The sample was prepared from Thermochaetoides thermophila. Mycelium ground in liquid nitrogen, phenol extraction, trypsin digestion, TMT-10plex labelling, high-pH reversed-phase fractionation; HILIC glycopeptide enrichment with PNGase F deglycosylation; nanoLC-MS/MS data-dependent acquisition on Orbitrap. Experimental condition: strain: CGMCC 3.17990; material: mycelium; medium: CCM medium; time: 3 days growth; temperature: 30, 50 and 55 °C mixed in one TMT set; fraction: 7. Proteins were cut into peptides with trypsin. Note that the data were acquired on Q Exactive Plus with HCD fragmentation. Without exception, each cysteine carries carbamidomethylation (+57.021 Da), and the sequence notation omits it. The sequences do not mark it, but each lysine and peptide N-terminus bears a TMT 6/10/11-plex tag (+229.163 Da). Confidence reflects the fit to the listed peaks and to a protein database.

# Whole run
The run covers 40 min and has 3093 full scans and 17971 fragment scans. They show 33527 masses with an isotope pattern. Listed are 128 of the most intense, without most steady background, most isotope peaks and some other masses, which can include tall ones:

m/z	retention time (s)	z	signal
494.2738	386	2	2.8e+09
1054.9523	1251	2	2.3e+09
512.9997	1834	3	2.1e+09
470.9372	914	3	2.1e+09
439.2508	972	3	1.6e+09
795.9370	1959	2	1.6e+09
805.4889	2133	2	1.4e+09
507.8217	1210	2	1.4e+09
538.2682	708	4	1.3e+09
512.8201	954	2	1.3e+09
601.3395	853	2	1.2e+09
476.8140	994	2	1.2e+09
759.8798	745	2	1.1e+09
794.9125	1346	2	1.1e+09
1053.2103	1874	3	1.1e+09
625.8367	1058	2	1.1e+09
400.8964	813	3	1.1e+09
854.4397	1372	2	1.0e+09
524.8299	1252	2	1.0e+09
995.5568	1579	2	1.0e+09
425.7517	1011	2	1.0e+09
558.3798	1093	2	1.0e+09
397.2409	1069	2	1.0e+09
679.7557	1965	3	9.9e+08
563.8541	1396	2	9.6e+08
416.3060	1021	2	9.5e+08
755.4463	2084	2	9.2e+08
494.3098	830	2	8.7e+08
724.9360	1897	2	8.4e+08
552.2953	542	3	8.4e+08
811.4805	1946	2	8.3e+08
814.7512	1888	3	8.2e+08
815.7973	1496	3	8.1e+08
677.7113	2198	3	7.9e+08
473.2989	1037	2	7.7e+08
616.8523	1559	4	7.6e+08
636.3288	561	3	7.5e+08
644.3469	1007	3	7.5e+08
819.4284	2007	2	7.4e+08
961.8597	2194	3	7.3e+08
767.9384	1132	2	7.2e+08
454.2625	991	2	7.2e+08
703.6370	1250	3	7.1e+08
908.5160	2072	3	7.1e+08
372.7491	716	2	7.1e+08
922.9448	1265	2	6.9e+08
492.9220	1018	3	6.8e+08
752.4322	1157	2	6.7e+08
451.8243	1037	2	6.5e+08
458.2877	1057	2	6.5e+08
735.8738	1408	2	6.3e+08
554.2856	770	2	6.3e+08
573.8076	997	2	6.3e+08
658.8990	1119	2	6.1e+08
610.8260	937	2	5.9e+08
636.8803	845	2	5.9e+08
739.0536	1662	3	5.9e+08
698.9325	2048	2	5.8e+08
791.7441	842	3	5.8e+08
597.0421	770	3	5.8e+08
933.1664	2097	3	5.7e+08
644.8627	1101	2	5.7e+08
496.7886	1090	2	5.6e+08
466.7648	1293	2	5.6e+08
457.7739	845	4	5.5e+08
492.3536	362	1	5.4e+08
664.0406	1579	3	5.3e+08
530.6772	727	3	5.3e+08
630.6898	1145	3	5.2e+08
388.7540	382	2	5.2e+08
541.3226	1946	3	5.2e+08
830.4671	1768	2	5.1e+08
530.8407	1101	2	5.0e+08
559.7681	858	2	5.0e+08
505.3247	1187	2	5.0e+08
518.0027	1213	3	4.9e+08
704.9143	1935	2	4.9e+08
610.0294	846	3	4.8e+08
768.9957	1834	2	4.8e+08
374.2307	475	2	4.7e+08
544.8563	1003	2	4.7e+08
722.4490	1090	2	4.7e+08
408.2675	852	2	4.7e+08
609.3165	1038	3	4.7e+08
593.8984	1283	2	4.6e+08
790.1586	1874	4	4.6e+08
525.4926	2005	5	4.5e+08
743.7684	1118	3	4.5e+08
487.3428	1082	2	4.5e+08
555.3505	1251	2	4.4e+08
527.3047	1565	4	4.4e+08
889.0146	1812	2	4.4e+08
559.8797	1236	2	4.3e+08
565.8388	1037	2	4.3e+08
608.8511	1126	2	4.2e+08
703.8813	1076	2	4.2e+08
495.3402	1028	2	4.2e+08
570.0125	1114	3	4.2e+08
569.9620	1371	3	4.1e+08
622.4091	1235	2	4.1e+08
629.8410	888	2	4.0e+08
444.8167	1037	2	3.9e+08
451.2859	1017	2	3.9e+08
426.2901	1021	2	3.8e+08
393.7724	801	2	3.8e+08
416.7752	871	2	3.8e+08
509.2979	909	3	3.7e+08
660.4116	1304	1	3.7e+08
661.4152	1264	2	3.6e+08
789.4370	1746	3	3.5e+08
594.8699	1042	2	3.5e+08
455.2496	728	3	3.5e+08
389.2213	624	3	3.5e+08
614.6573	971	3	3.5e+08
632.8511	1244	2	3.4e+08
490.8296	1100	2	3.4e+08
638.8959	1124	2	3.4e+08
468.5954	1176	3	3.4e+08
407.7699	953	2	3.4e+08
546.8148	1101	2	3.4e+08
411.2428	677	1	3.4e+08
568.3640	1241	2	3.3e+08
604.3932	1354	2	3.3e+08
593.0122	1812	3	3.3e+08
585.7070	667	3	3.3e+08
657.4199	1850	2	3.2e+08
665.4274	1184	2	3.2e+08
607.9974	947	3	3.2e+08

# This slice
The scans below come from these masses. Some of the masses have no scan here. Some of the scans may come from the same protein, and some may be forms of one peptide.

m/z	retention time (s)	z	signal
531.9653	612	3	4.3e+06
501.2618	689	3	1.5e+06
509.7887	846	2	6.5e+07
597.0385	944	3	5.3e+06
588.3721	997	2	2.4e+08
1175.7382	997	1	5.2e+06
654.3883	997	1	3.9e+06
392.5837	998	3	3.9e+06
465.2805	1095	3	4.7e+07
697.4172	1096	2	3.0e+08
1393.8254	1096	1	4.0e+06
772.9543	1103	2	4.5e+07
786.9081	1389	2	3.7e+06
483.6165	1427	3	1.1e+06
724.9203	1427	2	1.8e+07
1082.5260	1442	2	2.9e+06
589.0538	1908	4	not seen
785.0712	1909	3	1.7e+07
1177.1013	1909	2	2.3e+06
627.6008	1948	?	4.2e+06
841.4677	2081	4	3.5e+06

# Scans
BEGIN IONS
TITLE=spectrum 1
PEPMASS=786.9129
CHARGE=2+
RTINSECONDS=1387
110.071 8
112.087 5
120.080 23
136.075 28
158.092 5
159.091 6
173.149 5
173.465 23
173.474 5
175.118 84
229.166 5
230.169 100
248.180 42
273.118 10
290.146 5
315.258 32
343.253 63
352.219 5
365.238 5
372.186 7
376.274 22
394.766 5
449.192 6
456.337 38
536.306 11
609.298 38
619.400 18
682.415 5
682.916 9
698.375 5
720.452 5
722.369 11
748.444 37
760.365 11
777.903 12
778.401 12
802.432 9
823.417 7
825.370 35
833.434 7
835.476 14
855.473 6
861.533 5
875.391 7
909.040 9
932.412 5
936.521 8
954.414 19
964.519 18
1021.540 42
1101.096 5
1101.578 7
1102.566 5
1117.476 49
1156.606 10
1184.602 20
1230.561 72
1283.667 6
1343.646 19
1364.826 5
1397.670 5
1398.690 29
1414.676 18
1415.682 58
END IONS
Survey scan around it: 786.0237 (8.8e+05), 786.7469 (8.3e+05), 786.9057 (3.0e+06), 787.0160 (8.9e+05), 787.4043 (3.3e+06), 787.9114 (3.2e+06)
Marked peaks:
mz,ion
175.12,y1
290.15,y2
609.30,y5
825.37,y7
954.41,y8
1117.48,y9
1230.56,y10
343.25,b1
456.34,b2
619.40,b3
748.44,b4
835.48,b5
964.52,b6
1021.54,b7
1184.60,b8
1283.67,b9
1398.69,b10
158.09,y1-NH3
273.12,y2-NH3
372.19,y3-NH3
315.26,a1
720.45,a4
936.52,a6
1156.61,a8
777.90,p-H2O 2+
778.40,p-NH3 2+
112.09,immonium R-NH3
136.08,immonium Y
230.17,whole tag
Candidate peptides:
- ILYESEGYVDR	good, 90%

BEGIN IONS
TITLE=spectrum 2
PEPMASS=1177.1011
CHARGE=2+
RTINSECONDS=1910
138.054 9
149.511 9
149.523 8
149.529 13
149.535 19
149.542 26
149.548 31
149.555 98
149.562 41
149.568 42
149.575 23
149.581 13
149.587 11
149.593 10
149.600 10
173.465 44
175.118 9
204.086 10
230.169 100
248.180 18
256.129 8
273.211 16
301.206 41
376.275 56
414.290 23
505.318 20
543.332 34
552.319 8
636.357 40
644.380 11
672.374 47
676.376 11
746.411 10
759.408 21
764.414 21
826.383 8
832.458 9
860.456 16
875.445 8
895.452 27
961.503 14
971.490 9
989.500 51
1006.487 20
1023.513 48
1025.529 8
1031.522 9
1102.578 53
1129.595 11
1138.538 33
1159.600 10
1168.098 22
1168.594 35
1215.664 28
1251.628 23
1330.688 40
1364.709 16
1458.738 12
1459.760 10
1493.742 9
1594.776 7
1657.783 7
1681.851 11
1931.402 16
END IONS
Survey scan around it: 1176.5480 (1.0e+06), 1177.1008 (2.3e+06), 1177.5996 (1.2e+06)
Marked peaks:
mz,ion
376.28,y1
505.32,y2
636.36,y3
764.41,y4
895.45,y5
1023.51,y6
1138.54,y7
1251.63,y8
1364.71,y9
1493.74,y10
301.21,b1
414.29,b2
543.33,b3
672.37,b4
759.41,b5
860.46,b6
989.50,b7
1102.58,b8
1215.66,b9
1330.69,b10
1458.74,b11
746.41,y4-H2O
1006.49,y6-NH3
971.49,b7-H2O
273.21,a1
644.38,a4
832.46,a6
961.50,a7
1168.10,p-H2O 2+
1168.59,p-NH3 2+
230.17,whole tag
Candidate peptides:
- ALEESTELIDQMQMEK	firm, 99%

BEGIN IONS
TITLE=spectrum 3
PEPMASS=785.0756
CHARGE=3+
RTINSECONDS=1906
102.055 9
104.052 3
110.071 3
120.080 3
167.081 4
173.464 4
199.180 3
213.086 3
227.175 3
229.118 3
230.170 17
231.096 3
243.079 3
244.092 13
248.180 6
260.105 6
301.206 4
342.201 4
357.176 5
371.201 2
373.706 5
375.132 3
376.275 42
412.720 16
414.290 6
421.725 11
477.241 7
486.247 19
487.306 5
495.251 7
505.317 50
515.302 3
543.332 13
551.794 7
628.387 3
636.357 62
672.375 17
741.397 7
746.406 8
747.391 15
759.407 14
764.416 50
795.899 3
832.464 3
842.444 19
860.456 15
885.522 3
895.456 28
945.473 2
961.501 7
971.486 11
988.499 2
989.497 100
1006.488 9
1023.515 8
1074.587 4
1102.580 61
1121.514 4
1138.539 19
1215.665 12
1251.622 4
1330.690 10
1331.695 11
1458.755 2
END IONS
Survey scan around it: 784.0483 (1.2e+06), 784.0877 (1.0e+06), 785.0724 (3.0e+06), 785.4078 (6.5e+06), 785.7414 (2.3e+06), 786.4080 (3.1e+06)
Same neutral mass as scan 2, in a different charge state and at about the same time. The peaks in common include scan 2's y1, y2, y3, y4, y5, y6, y7 and y8.
Marked peaks:
mz,ion
376.28,y1
505.32,y2
636.36,y3
764.42,y4
895.46,y5
1023.52,y6
1138.54,y7
1251.62,y8
301.21,b1
414.29,b2
543.33,b3
672.38,b4
759.41,b5
860.46,b6
989.50,b7
1102.58,b8
1215.67,b9
1330.69,b10
1458.76,b11
487.31,y2-H2O
746.41,y4-H2O
373.71,y4-H2O 2+
1006.49,y6-NH3
1121.51,y7-NH3
741.40,b5-H2O
842.44,b6-H2O
971.49,b7-H2O
832.46,a6
961.50,a7
1074.59,a8
199.18,int LI-CO
213.09,int TE-H2O
227.18,int LI
229.12,int ID
231.10,int TE
244.09,int DQ
260.11,int QM
342.20,int LID
357.18,int IDQ
375.13,int DQM
102.06,immonium E
104.05,immonium M
230.17,whole tag
1331.70,b10 iso1
Candidate peptides:
- ALEESTELIDQMQMEK	good, 90%

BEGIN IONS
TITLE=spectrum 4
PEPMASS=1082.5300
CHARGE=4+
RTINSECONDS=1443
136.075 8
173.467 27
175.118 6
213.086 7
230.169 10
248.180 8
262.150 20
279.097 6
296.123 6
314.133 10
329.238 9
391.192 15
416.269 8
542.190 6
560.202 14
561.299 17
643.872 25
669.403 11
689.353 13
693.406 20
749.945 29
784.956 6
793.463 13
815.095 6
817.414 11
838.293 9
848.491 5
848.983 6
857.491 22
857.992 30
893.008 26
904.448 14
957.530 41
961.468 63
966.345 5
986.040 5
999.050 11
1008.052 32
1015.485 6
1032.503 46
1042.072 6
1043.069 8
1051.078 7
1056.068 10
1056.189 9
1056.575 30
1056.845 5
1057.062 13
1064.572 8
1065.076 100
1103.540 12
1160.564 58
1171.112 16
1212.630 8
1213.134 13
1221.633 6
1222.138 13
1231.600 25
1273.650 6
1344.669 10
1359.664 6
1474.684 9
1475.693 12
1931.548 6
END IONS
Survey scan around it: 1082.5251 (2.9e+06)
Marked peaks: -
Candidate peptides: not identified

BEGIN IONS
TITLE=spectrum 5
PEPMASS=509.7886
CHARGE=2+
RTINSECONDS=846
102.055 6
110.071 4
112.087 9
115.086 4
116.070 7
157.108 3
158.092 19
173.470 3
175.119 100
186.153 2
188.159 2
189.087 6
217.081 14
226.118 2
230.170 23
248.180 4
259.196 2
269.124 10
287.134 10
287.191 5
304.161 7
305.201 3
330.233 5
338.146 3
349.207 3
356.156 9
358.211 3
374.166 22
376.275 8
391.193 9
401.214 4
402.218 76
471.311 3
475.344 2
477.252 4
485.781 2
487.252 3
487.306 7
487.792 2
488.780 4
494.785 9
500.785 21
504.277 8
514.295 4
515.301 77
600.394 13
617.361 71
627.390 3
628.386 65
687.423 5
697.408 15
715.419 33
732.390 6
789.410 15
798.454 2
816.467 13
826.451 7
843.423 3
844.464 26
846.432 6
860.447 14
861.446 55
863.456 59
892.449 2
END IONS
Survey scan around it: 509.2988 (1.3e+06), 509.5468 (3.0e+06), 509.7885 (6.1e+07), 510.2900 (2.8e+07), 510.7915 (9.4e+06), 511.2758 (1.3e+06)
Marked peaks:
mz,ion
175.12,y1
304.16,y2
391.19,y3
504.28,y4
617.36,y5
732.39,y6
287.19,b1
402.22,b2
515.30,b3
628.39,b4
715.42,b5
844.46,b6
157.11,y1-H2O
158.09,y1-NH3
287.13,y2-NH3
374.17,y3-NH3
487.25,y4-NH3
697.41,b5-H2O
826.45,b6-H2O
259.20,a1
487.31,a3
600.39,a4
687.42,a5
816.47,a6
500.79,p-H2O 2+
189.09,int SE-CO
217.08,int SE
102.06,immonium E
112.09,immonium R-NH3
230.17,whole tag
Candidate peptides:
- GDLISER	firm, 99%

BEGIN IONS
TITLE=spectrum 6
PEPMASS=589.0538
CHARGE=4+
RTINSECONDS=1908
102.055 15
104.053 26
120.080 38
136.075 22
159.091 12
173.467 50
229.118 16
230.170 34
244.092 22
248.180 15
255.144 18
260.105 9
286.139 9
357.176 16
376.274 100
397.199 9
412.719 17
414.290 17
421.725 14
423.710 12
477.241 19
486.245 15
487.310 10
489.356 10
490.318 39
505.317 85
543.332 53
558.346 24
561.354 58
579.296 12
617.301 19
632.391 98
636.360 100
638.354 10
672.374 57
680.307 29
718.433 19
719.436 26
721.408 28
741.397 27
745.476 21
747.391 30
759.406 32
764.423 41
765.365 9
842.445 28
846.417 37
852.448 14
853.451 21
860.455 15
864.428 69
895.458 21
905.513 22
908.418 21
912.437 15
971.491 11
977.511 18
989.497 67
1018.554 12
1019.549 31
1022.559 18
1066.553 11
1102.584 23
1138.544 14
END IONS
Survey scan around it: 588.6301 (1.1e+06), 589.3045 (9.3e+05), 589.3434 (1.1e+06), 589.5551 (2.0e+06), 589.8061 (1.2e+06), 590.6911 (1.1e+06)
The same neutral mass as scan 2, in a different charge state and at about the same time. The peaks in common include that scan's b7, b8, y1, y2, y3, y4, y5 and y7.
Marked peaks:
mz,ion
376.27,y1
505.32,y2
636.36,y3
764.42,y4
895.46,y5
1138.54,y7
414.29,b2
543.33,b3
672.37,b4
759.41,b5
860.46,b6
989.50,b7
1102.58,b8
487.31,y2-H2O
741.40,b5-H2O
842.45,b6-H2O
971.49,b7-H2O
229.12,int ID
244.09,int DQ
260.11,int QM
357.18,int IDQ
102.06,immonium E
104.05,immonium M
230.17,whole tag
Candidate peptides:
- ALEESTELIDQMQMEK	firm, 99%

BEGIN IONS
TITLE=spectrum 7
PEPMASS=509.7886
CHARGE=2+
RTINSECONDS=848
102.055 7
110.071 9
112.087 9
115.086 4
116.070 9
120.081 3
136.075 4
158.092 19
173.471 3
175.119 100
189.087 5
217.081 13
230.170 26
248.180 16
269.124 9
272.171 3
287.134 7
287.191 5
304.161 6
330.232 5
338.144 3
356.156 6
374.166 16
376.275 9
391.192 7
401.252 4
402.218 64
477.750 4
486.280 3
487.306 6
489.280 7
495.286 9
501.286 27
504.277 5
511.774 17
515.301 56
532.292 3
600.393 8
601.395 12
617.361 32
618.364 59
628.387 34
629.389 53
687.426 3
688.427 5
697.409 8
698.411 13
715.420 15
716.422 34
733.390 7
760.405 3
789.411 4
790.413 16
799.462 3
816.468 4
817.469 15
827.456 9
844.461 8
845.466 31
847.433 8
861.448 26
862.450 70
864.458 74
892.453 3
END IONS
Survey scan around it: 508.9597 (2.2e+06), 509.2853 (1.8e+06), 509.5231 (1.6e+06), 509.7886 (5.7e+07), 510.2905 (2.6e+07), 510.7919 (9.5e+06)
Same precursor as scan 5 and at about the same time. Recurring here: that scan's b4, b5, b6, y1, y2, y3, y4 and y5.
Marked peaks:
mz,ion
175.12,y1
304.16,y2
391.19,y3
504.28,y4
617.36,y5
287.19,b1
402.22,b2
515.30,b3
628.39,b4
715.42,b5
844.46,b6
158.09,y1-NH3
287.13,y2-NH3
374.17,y3-NH3
697.41,b5-H2O
487.31,a3
600.39,a4
687.43,a5
816.47,a6
102.06,immonium E
112.09,immonium R-NH3
230.17,whole tag
Candidate peptides:
- GDLISER	firm, 99%

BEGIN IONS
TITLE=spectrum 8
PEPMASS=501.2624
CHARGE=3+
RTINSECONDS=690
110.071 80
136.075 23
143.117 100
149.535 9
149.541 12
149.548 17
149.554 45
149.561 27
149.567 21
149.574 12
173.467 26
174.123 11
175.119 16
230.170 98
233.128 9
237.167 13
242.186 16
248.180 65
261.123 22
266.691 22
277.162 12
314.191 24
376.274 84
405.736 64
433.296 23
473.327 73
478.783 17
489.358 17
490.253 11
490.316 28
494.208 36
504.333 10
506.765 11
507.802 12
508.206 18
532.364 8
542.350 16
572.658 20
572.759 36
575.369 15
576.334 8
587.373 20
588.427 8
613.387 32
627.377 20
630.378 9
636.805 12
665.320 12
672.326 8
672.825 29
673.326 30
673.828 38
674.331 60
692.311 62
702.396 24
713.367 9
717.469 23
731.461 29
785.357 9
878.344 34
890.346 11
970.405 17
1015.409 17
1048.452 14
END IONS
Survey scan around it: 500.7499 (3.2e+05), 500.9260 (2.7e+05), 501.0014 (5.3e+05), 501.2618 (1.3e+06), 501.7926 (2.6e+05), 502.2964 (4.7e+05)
Marked peaks:
mz,ion
376.27,y1
266.69,y2 2+
405.74,y4 2+
506.77,y6 2+
490.25,b2
692.31,b4
970.41,b6
630.38,y3-NH3
136.08,immonium Y
230.17,whole tag
Candidate peptides:
- MESDYDRK	good, 95%

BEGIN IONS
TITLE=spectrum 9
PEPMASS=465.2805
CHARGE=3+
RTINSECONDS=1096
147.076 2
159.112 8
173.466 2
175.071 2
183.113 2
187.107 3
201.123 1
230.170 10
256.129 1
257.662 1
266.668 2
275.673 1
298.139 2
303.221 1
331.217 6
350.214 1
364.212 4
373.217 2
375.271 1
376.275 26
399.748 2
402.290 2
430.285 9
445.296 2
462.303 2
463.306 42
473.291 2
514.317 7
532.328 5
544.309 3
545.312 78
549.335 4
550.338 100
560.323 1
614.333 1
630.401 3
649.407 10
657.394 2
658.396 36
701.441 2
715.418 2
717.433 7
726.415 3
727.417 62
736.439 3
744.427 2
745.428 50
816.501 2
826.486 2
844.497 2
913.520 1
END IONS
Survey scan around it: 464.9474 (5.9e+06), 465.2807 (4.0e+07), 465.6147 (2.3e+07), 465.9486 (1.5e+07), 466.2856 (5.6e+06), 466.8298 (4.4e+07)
Marked peaks:
mz,ion
376.28,y1
463.31,y2
550.34,y3
275.67,y3 2+
649.41,y4
736.44,y5
331.22,b1
430.29,b2
545.31,b3
658.40,b4
745.43,b5
844.50,b6
445.30,y2-H2O
532.33,y3-H2O
266.67,y3-H2O 2+
727.42,b5-H2O
826.49,b6-H2O
913.52,b7-H2O
303.22,a1
402.29,a2
630.40,a4
717.43,a5
816.50,a6
147.08,int SS-CO
159.11,int SV-CO
175.07,int SS
183.11,int LS-H2O
187.11,int SV
201.12,int LS
230.17,whole tag
Candidate peptides:
- TVDLSVSSK	firm, 99%

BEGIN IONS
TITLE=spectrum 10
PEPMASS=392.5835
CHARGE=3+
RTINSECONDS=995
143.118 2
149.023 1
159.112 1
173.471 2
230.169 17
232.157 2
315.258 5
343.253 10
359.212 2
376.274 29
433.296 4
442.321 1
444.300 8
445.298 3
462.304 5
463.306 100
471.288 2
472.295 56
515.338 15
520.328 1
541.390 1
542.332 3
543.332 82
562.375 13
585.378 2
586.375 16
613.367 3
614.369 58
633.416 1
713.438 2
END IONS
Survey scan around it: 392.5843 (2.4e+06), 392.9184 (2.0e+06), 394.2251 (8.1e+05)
Marked peaks:
mz,ion
376.27,y1
463.31,y2
232.16,y2 2+
562.38,y3
633.42,y4
343.25,b1
472.30,b2
543.33,b3
614.37,b4
713.44,b5
445.30,y2-H2O
315.26,a1
444.30,a2
515.34,a3
586.38,a4
230.17,whole tag
Candidate peptides:
- LEAAVSK	firm, 99%

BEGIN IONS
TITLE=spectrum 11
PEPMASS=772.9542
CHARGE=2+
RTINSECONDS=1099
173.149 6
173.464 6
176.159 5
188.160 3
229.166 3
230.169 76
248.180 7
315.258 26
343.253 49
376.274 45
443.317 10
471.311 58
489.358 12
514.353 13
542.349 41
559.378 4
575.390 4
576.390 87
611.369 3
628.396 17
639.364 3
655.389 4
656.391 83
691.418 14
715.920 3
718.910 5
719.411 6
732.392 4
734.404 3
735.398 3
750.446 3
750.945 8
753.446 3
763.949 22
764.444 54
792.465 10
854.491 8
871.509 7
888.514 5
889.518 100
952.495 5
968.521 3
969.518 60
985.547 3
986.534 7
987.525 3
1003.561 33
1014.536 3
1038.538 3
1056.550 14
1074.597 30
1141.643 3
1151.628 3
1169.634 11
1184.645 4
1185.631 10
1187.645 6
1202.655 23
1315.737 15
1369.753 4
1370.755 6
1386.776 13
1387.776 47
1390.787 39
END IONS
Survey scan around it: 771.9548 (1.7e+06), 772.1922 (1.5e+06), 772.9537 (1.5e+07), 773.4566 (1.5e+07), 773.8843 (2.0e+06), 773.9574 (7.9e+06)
Marked peaks:
mz,ion
376.27,y1
489.36,y2
576.39,y3
691.42,y4
792.47,y5
889.52,y6
1003.56,y7
1074.60,y8
1202.66,y9
343.25,b1
471.31,b2
542.35,b3
656.39,b4
753.45,b5
854.49,b6
969.52,b7
1056.55,b8
1169.63,b9
871.51,y6-H2O
985.55,y7-H2O
986.53,y7-NH3
1184.65,y9-H2O
1185.63,y9-NH3
639.36,b4-NH3
952.50,b7-NH3
1038.54,b8-H2O
1151.63,b9-H2O
315.26,a1
443.32,a2
514.35,a3
628.40,a4
1141.64,a9
763.95,p-H2O 2+
764.44,p-NH3 2+
230.17,whole tag
Candidate peptides:
- LQANPTDSLK	firm, 99%

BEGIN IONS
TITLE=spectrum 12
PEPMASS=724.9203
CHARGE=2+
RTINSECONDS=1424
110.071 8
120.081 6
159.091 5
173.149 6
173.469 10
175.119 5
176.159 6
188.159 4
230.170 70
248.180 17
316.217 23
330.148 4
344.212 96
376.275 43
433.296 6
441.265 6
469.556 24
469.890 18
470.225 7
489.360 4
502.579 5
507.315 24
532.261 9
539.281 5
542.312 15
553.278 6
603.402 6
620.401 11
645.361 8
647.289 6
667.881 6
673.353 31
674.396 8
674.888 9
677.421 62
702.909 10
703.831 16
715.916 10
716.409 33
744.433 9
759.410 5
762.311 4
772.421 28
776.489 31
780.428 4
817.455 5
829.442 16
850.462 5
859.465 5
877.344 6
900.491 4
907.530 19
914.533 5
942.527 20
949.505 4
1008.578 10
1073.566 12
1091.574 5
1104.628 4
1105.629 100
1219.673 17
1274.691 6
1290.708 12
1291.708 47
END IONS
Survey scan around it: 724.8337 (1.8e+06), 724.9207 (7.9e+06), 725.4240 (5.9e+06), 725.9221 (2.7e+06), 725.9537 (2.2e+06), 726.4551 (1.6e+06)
Marked peaks:
mz,ion
376.28,y1
507.32,y2
620.40,y3
677.42,y4
776.49,y5
907.53,y6
1008.58,y7
1105.63,y8
344.21,b1
441.27,b2
542.31,b3
673.35,b4
772.42,b5
829.44,b6
942.53,b7
1073.57,b8
316.22,a1
645.36,a4
914.53,a7
715.92,p-H2O 2+
716.41,p-NH3 2+
330.15,int PTM
230.17,whole tag
Candidate peptides:
- NPTMVGLMK	firm, 99%

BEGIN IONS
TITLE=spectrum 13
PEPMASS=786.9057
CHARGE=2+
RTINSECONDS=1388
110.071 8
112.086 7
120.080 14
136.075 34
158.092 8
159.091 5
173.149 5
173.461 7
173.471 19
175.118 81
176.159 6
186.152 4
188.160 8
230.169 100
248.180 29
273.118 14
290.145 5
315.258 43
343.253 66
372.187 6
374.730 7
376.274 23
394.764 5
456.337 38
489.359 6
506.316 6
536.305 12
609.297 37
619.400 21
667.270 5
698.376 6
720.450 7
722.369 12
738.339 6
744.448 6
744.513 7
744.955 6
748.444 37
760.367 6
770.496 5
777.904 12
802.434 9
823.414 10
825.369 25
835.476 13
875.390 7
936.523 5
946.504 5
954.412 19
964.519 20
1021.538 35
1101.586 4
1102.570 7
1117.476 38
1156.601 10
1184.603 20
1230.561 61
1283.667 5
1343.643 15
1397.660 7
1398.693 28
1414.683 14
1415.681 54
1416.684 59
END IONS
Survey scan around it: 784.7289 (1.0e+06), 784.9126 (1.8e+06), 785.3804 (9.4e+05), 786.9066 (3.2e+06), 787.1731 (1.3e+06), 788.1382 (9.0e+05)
Same precursor as scan 1 and at about the same time. Shared peaks include scan 1's b10, y1, y2, y5, y7, y8, y9 and y10.
Marked peaks:
mz,ion
175.12,y1
290.15,y2
609.30,y5
738.34,y6
825.37,y7
954.41,y8
1117.48,y9
1230.56,y10
343.25,b1
456.34,b2
619.40,b3
748.44,b4
835.48,b5
964.52,b6
1021.54,b7
1184.60,b8
1283.67,b9
1398.69,b10
158.09,y1-NH3
273.12,y2-NH3
372.19,y3-NH3
946.50,b6-H2O
315.26,a1
720.45,a4
936.52,a6
1156.60,a8
777.90,p-H2O 2+
112.09,immonium R-NH3
136.08,immonium Y
230.17,whole tag
Candidate peptides:
- ILYESEGYVDR	firm, 99%

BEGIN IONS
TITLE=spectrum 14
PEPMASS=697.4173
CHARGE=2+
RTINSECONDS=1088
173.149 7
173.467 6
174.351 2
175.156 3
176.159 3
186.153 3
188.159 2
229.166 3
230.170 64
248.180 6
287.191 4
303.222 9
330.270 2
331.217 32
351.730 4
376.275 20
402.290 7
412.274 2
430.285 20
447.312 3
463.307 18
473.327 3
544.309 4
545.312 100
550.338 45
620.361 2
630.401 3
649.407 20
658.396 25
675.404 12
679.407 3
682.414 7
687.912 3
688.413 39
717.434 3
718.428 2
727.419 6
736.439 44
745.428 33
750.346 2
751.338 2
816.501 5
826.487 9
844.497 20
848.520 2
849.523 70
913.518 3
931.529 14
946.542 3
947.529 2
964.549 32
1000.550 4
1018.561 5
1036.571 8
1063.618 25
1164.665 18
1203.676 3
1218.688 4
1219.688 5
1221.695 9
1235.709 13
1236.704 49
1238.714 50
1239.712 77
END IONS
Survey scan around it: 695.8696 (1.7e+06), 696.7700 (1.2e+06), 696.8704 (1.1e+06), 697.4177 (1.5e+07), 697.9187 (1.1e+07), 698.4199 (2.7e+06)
The same neutral mass as scan 9, in a different charge state and at about the same time. Shared peaks include scan 9's b4, b5, b6, y1, y2, y3, y4 and y5.
Marked peaks:
mz,ion
376.28,y1
463.31,y2
550.34,y3
649.41,y4
736.44,y5
849.52,y6
964.55,y7
1063.62,y8
331.22,b1
430.29,b2
545.31,b3
658.40,b4
745.43,b5
844.50,b6
931.53,b7
1018.56,b8
718.43,y5-H2O
946.54,y7-H2O
947.53,y7-NH3
412.27,b2-H2O
727.42,b5-H2O
826.49,b6-H2O
913.52,b7-H2O
1000.55,b8-H2O
303.22,a1
402.29,a2
630.40,a4
717.43,a5
816.50,a6
688.41,p-H2O 2+
230.17,whole tag
Candidate peptides:
- TVDLSVSSK	firm, 99%

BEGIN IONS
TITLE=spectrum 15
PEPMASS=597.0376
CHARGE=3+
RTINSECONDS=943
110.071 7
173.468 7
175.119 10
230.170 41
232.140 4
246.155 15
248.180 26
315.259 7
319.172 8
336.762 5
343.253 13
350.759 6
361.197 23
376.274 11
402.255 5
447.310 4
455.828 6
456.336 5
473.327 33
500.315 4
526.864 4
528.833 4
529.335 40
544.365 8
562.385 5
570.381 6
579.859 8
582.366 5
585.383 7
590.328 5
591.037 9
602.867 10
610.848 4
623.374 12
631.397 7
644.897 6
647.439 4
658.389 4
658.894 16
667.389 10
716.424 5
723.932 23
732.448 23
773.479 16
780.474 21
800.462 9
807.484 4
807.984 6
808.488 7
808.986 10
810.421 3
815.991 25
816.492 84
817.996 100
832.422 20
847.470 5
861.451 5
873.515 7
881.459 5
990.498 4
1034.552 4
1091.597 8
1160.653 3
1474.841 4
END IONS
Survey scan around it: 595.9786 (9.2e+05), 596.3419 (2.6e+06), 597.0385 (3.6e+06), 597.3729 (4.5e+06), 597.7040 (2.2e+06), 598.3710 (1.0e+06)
Marked peaks:
mz,ion
376.27,y1
473.33,y2
544.37,y3
631.40,y4
732.45,y5
847.47,y6
602.87,y7 2+
667.39,y8 2+
723.93,y9 2+
343.25,b1
456.34,b2
585.38,b3
529.34,b5 2+
579.86,b6 2+
623.37,b7 2+
658.89,b8 2+
658.39,y8-H2O 2+
315.26,a1
591.04,p-H2O 3+
230.17,whole tag
Candidate peptides:
- LIEKDTSAPK	firm, 99%

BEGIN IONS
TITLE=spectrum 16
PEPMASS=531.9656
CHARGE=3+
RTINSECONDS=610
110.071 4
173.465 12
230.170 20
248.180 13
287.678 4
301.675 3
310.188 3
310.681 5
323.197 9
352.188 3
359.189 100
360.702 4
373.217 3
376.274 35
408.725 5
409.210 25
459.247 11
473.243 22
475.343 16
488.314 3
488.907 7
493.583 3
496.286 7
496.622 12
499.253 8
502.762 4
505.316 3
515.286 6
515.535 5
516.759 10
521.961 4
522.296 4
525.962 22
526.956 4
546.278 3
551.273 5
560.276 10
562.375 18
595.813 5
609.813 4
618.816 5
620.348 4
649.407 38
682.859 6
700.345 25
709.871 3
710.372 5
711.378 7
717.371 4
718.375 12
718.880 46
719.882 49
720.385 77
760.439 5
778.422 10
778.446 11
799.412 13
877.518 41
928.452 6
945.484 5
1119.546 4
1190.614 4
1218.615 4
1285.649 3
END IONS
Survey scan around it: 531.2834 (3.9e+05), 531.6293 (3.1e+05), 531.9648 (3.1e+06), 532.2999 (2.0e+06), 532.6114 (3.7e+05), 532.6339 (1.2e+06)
Marked peaks:
mz,ion
376.27,y1
475.34,y2
562.38,y3
649.41,y4
778.45,y5
877.52,y6
301.68,b3 2+
717.37,b4
359.19,b4 2+
408.73,b5 2+
945.48,b6
473.24,b6 2+
516.76,b7 2+
1119.55,b8
560.28,b8 2+
1218.62,b9
609.81,b9 2+
760.44,y5-H2O
700.35,b4-NH3
799.41,b5-NH3
928.45,b6-NH3
551.27,b8-H2O 2+
1190.61,a9
525.96,p-H2O 3+
230.17,whole tag
Candidate peptides:
- SREDVESSVK	firm, 99%

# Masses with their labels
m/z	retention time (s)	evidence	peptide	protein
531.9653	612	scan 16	SREDVESSVK	Eliminates the production of nonsense-containing-like protein (G0SE91)
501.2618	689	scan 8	MESDYDRK	Eliminates the production of nonsense-containing-like protein (G0SE91)
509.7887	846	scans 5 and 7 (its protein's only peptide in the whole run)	GDLISER	NADH-ubiquinone oxidoreductase B15 subunit (G0S5C8) (rests on one peptide)
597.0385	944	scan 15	LIEKDTSAPK	Importin N-terminal domain-containing protein (G0SFF4)
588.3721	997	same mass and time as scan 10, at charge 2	LEAAVSK	ATP synthase subunit 5, mitochondrial (G0RY90)
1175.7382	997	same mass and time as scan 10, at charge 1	LEAAVSK	ATP synthase subunit 5, mitochondrial (G0RY90)
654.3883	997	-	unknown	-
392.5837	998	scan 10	LEAAVSK	ATP synthase subunit 5, mitochondrial (G0RY90)
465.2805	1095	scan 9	TVDLSVSSK	ATP synthase subunit 5, mitochondrial (G0RY90)
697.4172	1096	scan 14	TVDLSVSSK	ATP synthase subunit 5, mitochondrial (G0RY90)
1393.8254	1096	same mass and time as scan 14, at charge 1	TVDLSVSSK	ATP synthase subunit 5, mitochondrial (G0RY90)
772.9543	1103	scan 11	LQANPTDSLK	Importin N-terminal domain-containing protein (G0SFF4)
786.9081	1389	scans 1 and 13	ILYESEGYVDR	Putative vesicle transport V-snare protein (G0SF19)
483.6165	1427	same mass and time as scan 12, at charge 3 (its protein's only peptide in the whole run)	NPTMVGLMK	D-2-hydroxyglutarate dehydrogenase, mitochondrial (G0SHF5) (rests on one peptide)
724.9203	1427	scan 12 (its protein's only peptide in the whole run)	NPTMVGLMK	D-2-hydroxyglutarate dehydrogenase, mitochondrial (G0SHF5) (rests on one peptide)
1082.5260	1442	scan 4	unknown	-
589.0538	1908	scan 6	ALEESTELIDQMQMEK	Putative vesicle transport V-snare protein (G0SF19)
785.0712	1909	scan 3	ALEESTELIDQMQMEK	Putative vesicle transport V-snare protein (G0SF19)
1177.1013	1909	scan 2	ALEESTELIDQMQMEK	Putative vesicle transport V-snare protein (G0SF19)
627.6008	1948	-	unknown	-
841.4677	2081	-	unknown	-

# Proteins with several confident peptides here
- Scans 1, 2, 3, 6 and 13: 2 peptides of Putative vesicle transport V-snare protein (CTHT_0060490, G0SF19, Chaetomium thermophilum). These scans cover residues 53-68 and 168-178 of its 217 residues.
- Scans 8 and 16: 2 peptides of Eliminates the production of nonsense-containing-like protein (CTHT_0062910, G0SE91, Chaetomium thermophilum). These scans cover residues 294-301 and 534-543 of its 1098 residues.
- Scans 9, 10 and 14: 2 peptides of ATP synthase subunit 5, mitochondrial (CTHT_0005850, G0RY90, Chaetomium thermophilum). These scans cover residues 167-173 and 205-213 of its 225 residues.
- Scans 11 and 15: 2 peptides of Importin N-terminal domain-containing protein (CTHT_0061850, G0SFF4, Chaetomium thermophilum). These scans cover residues 551-560 and 767-776 of its 958 residues.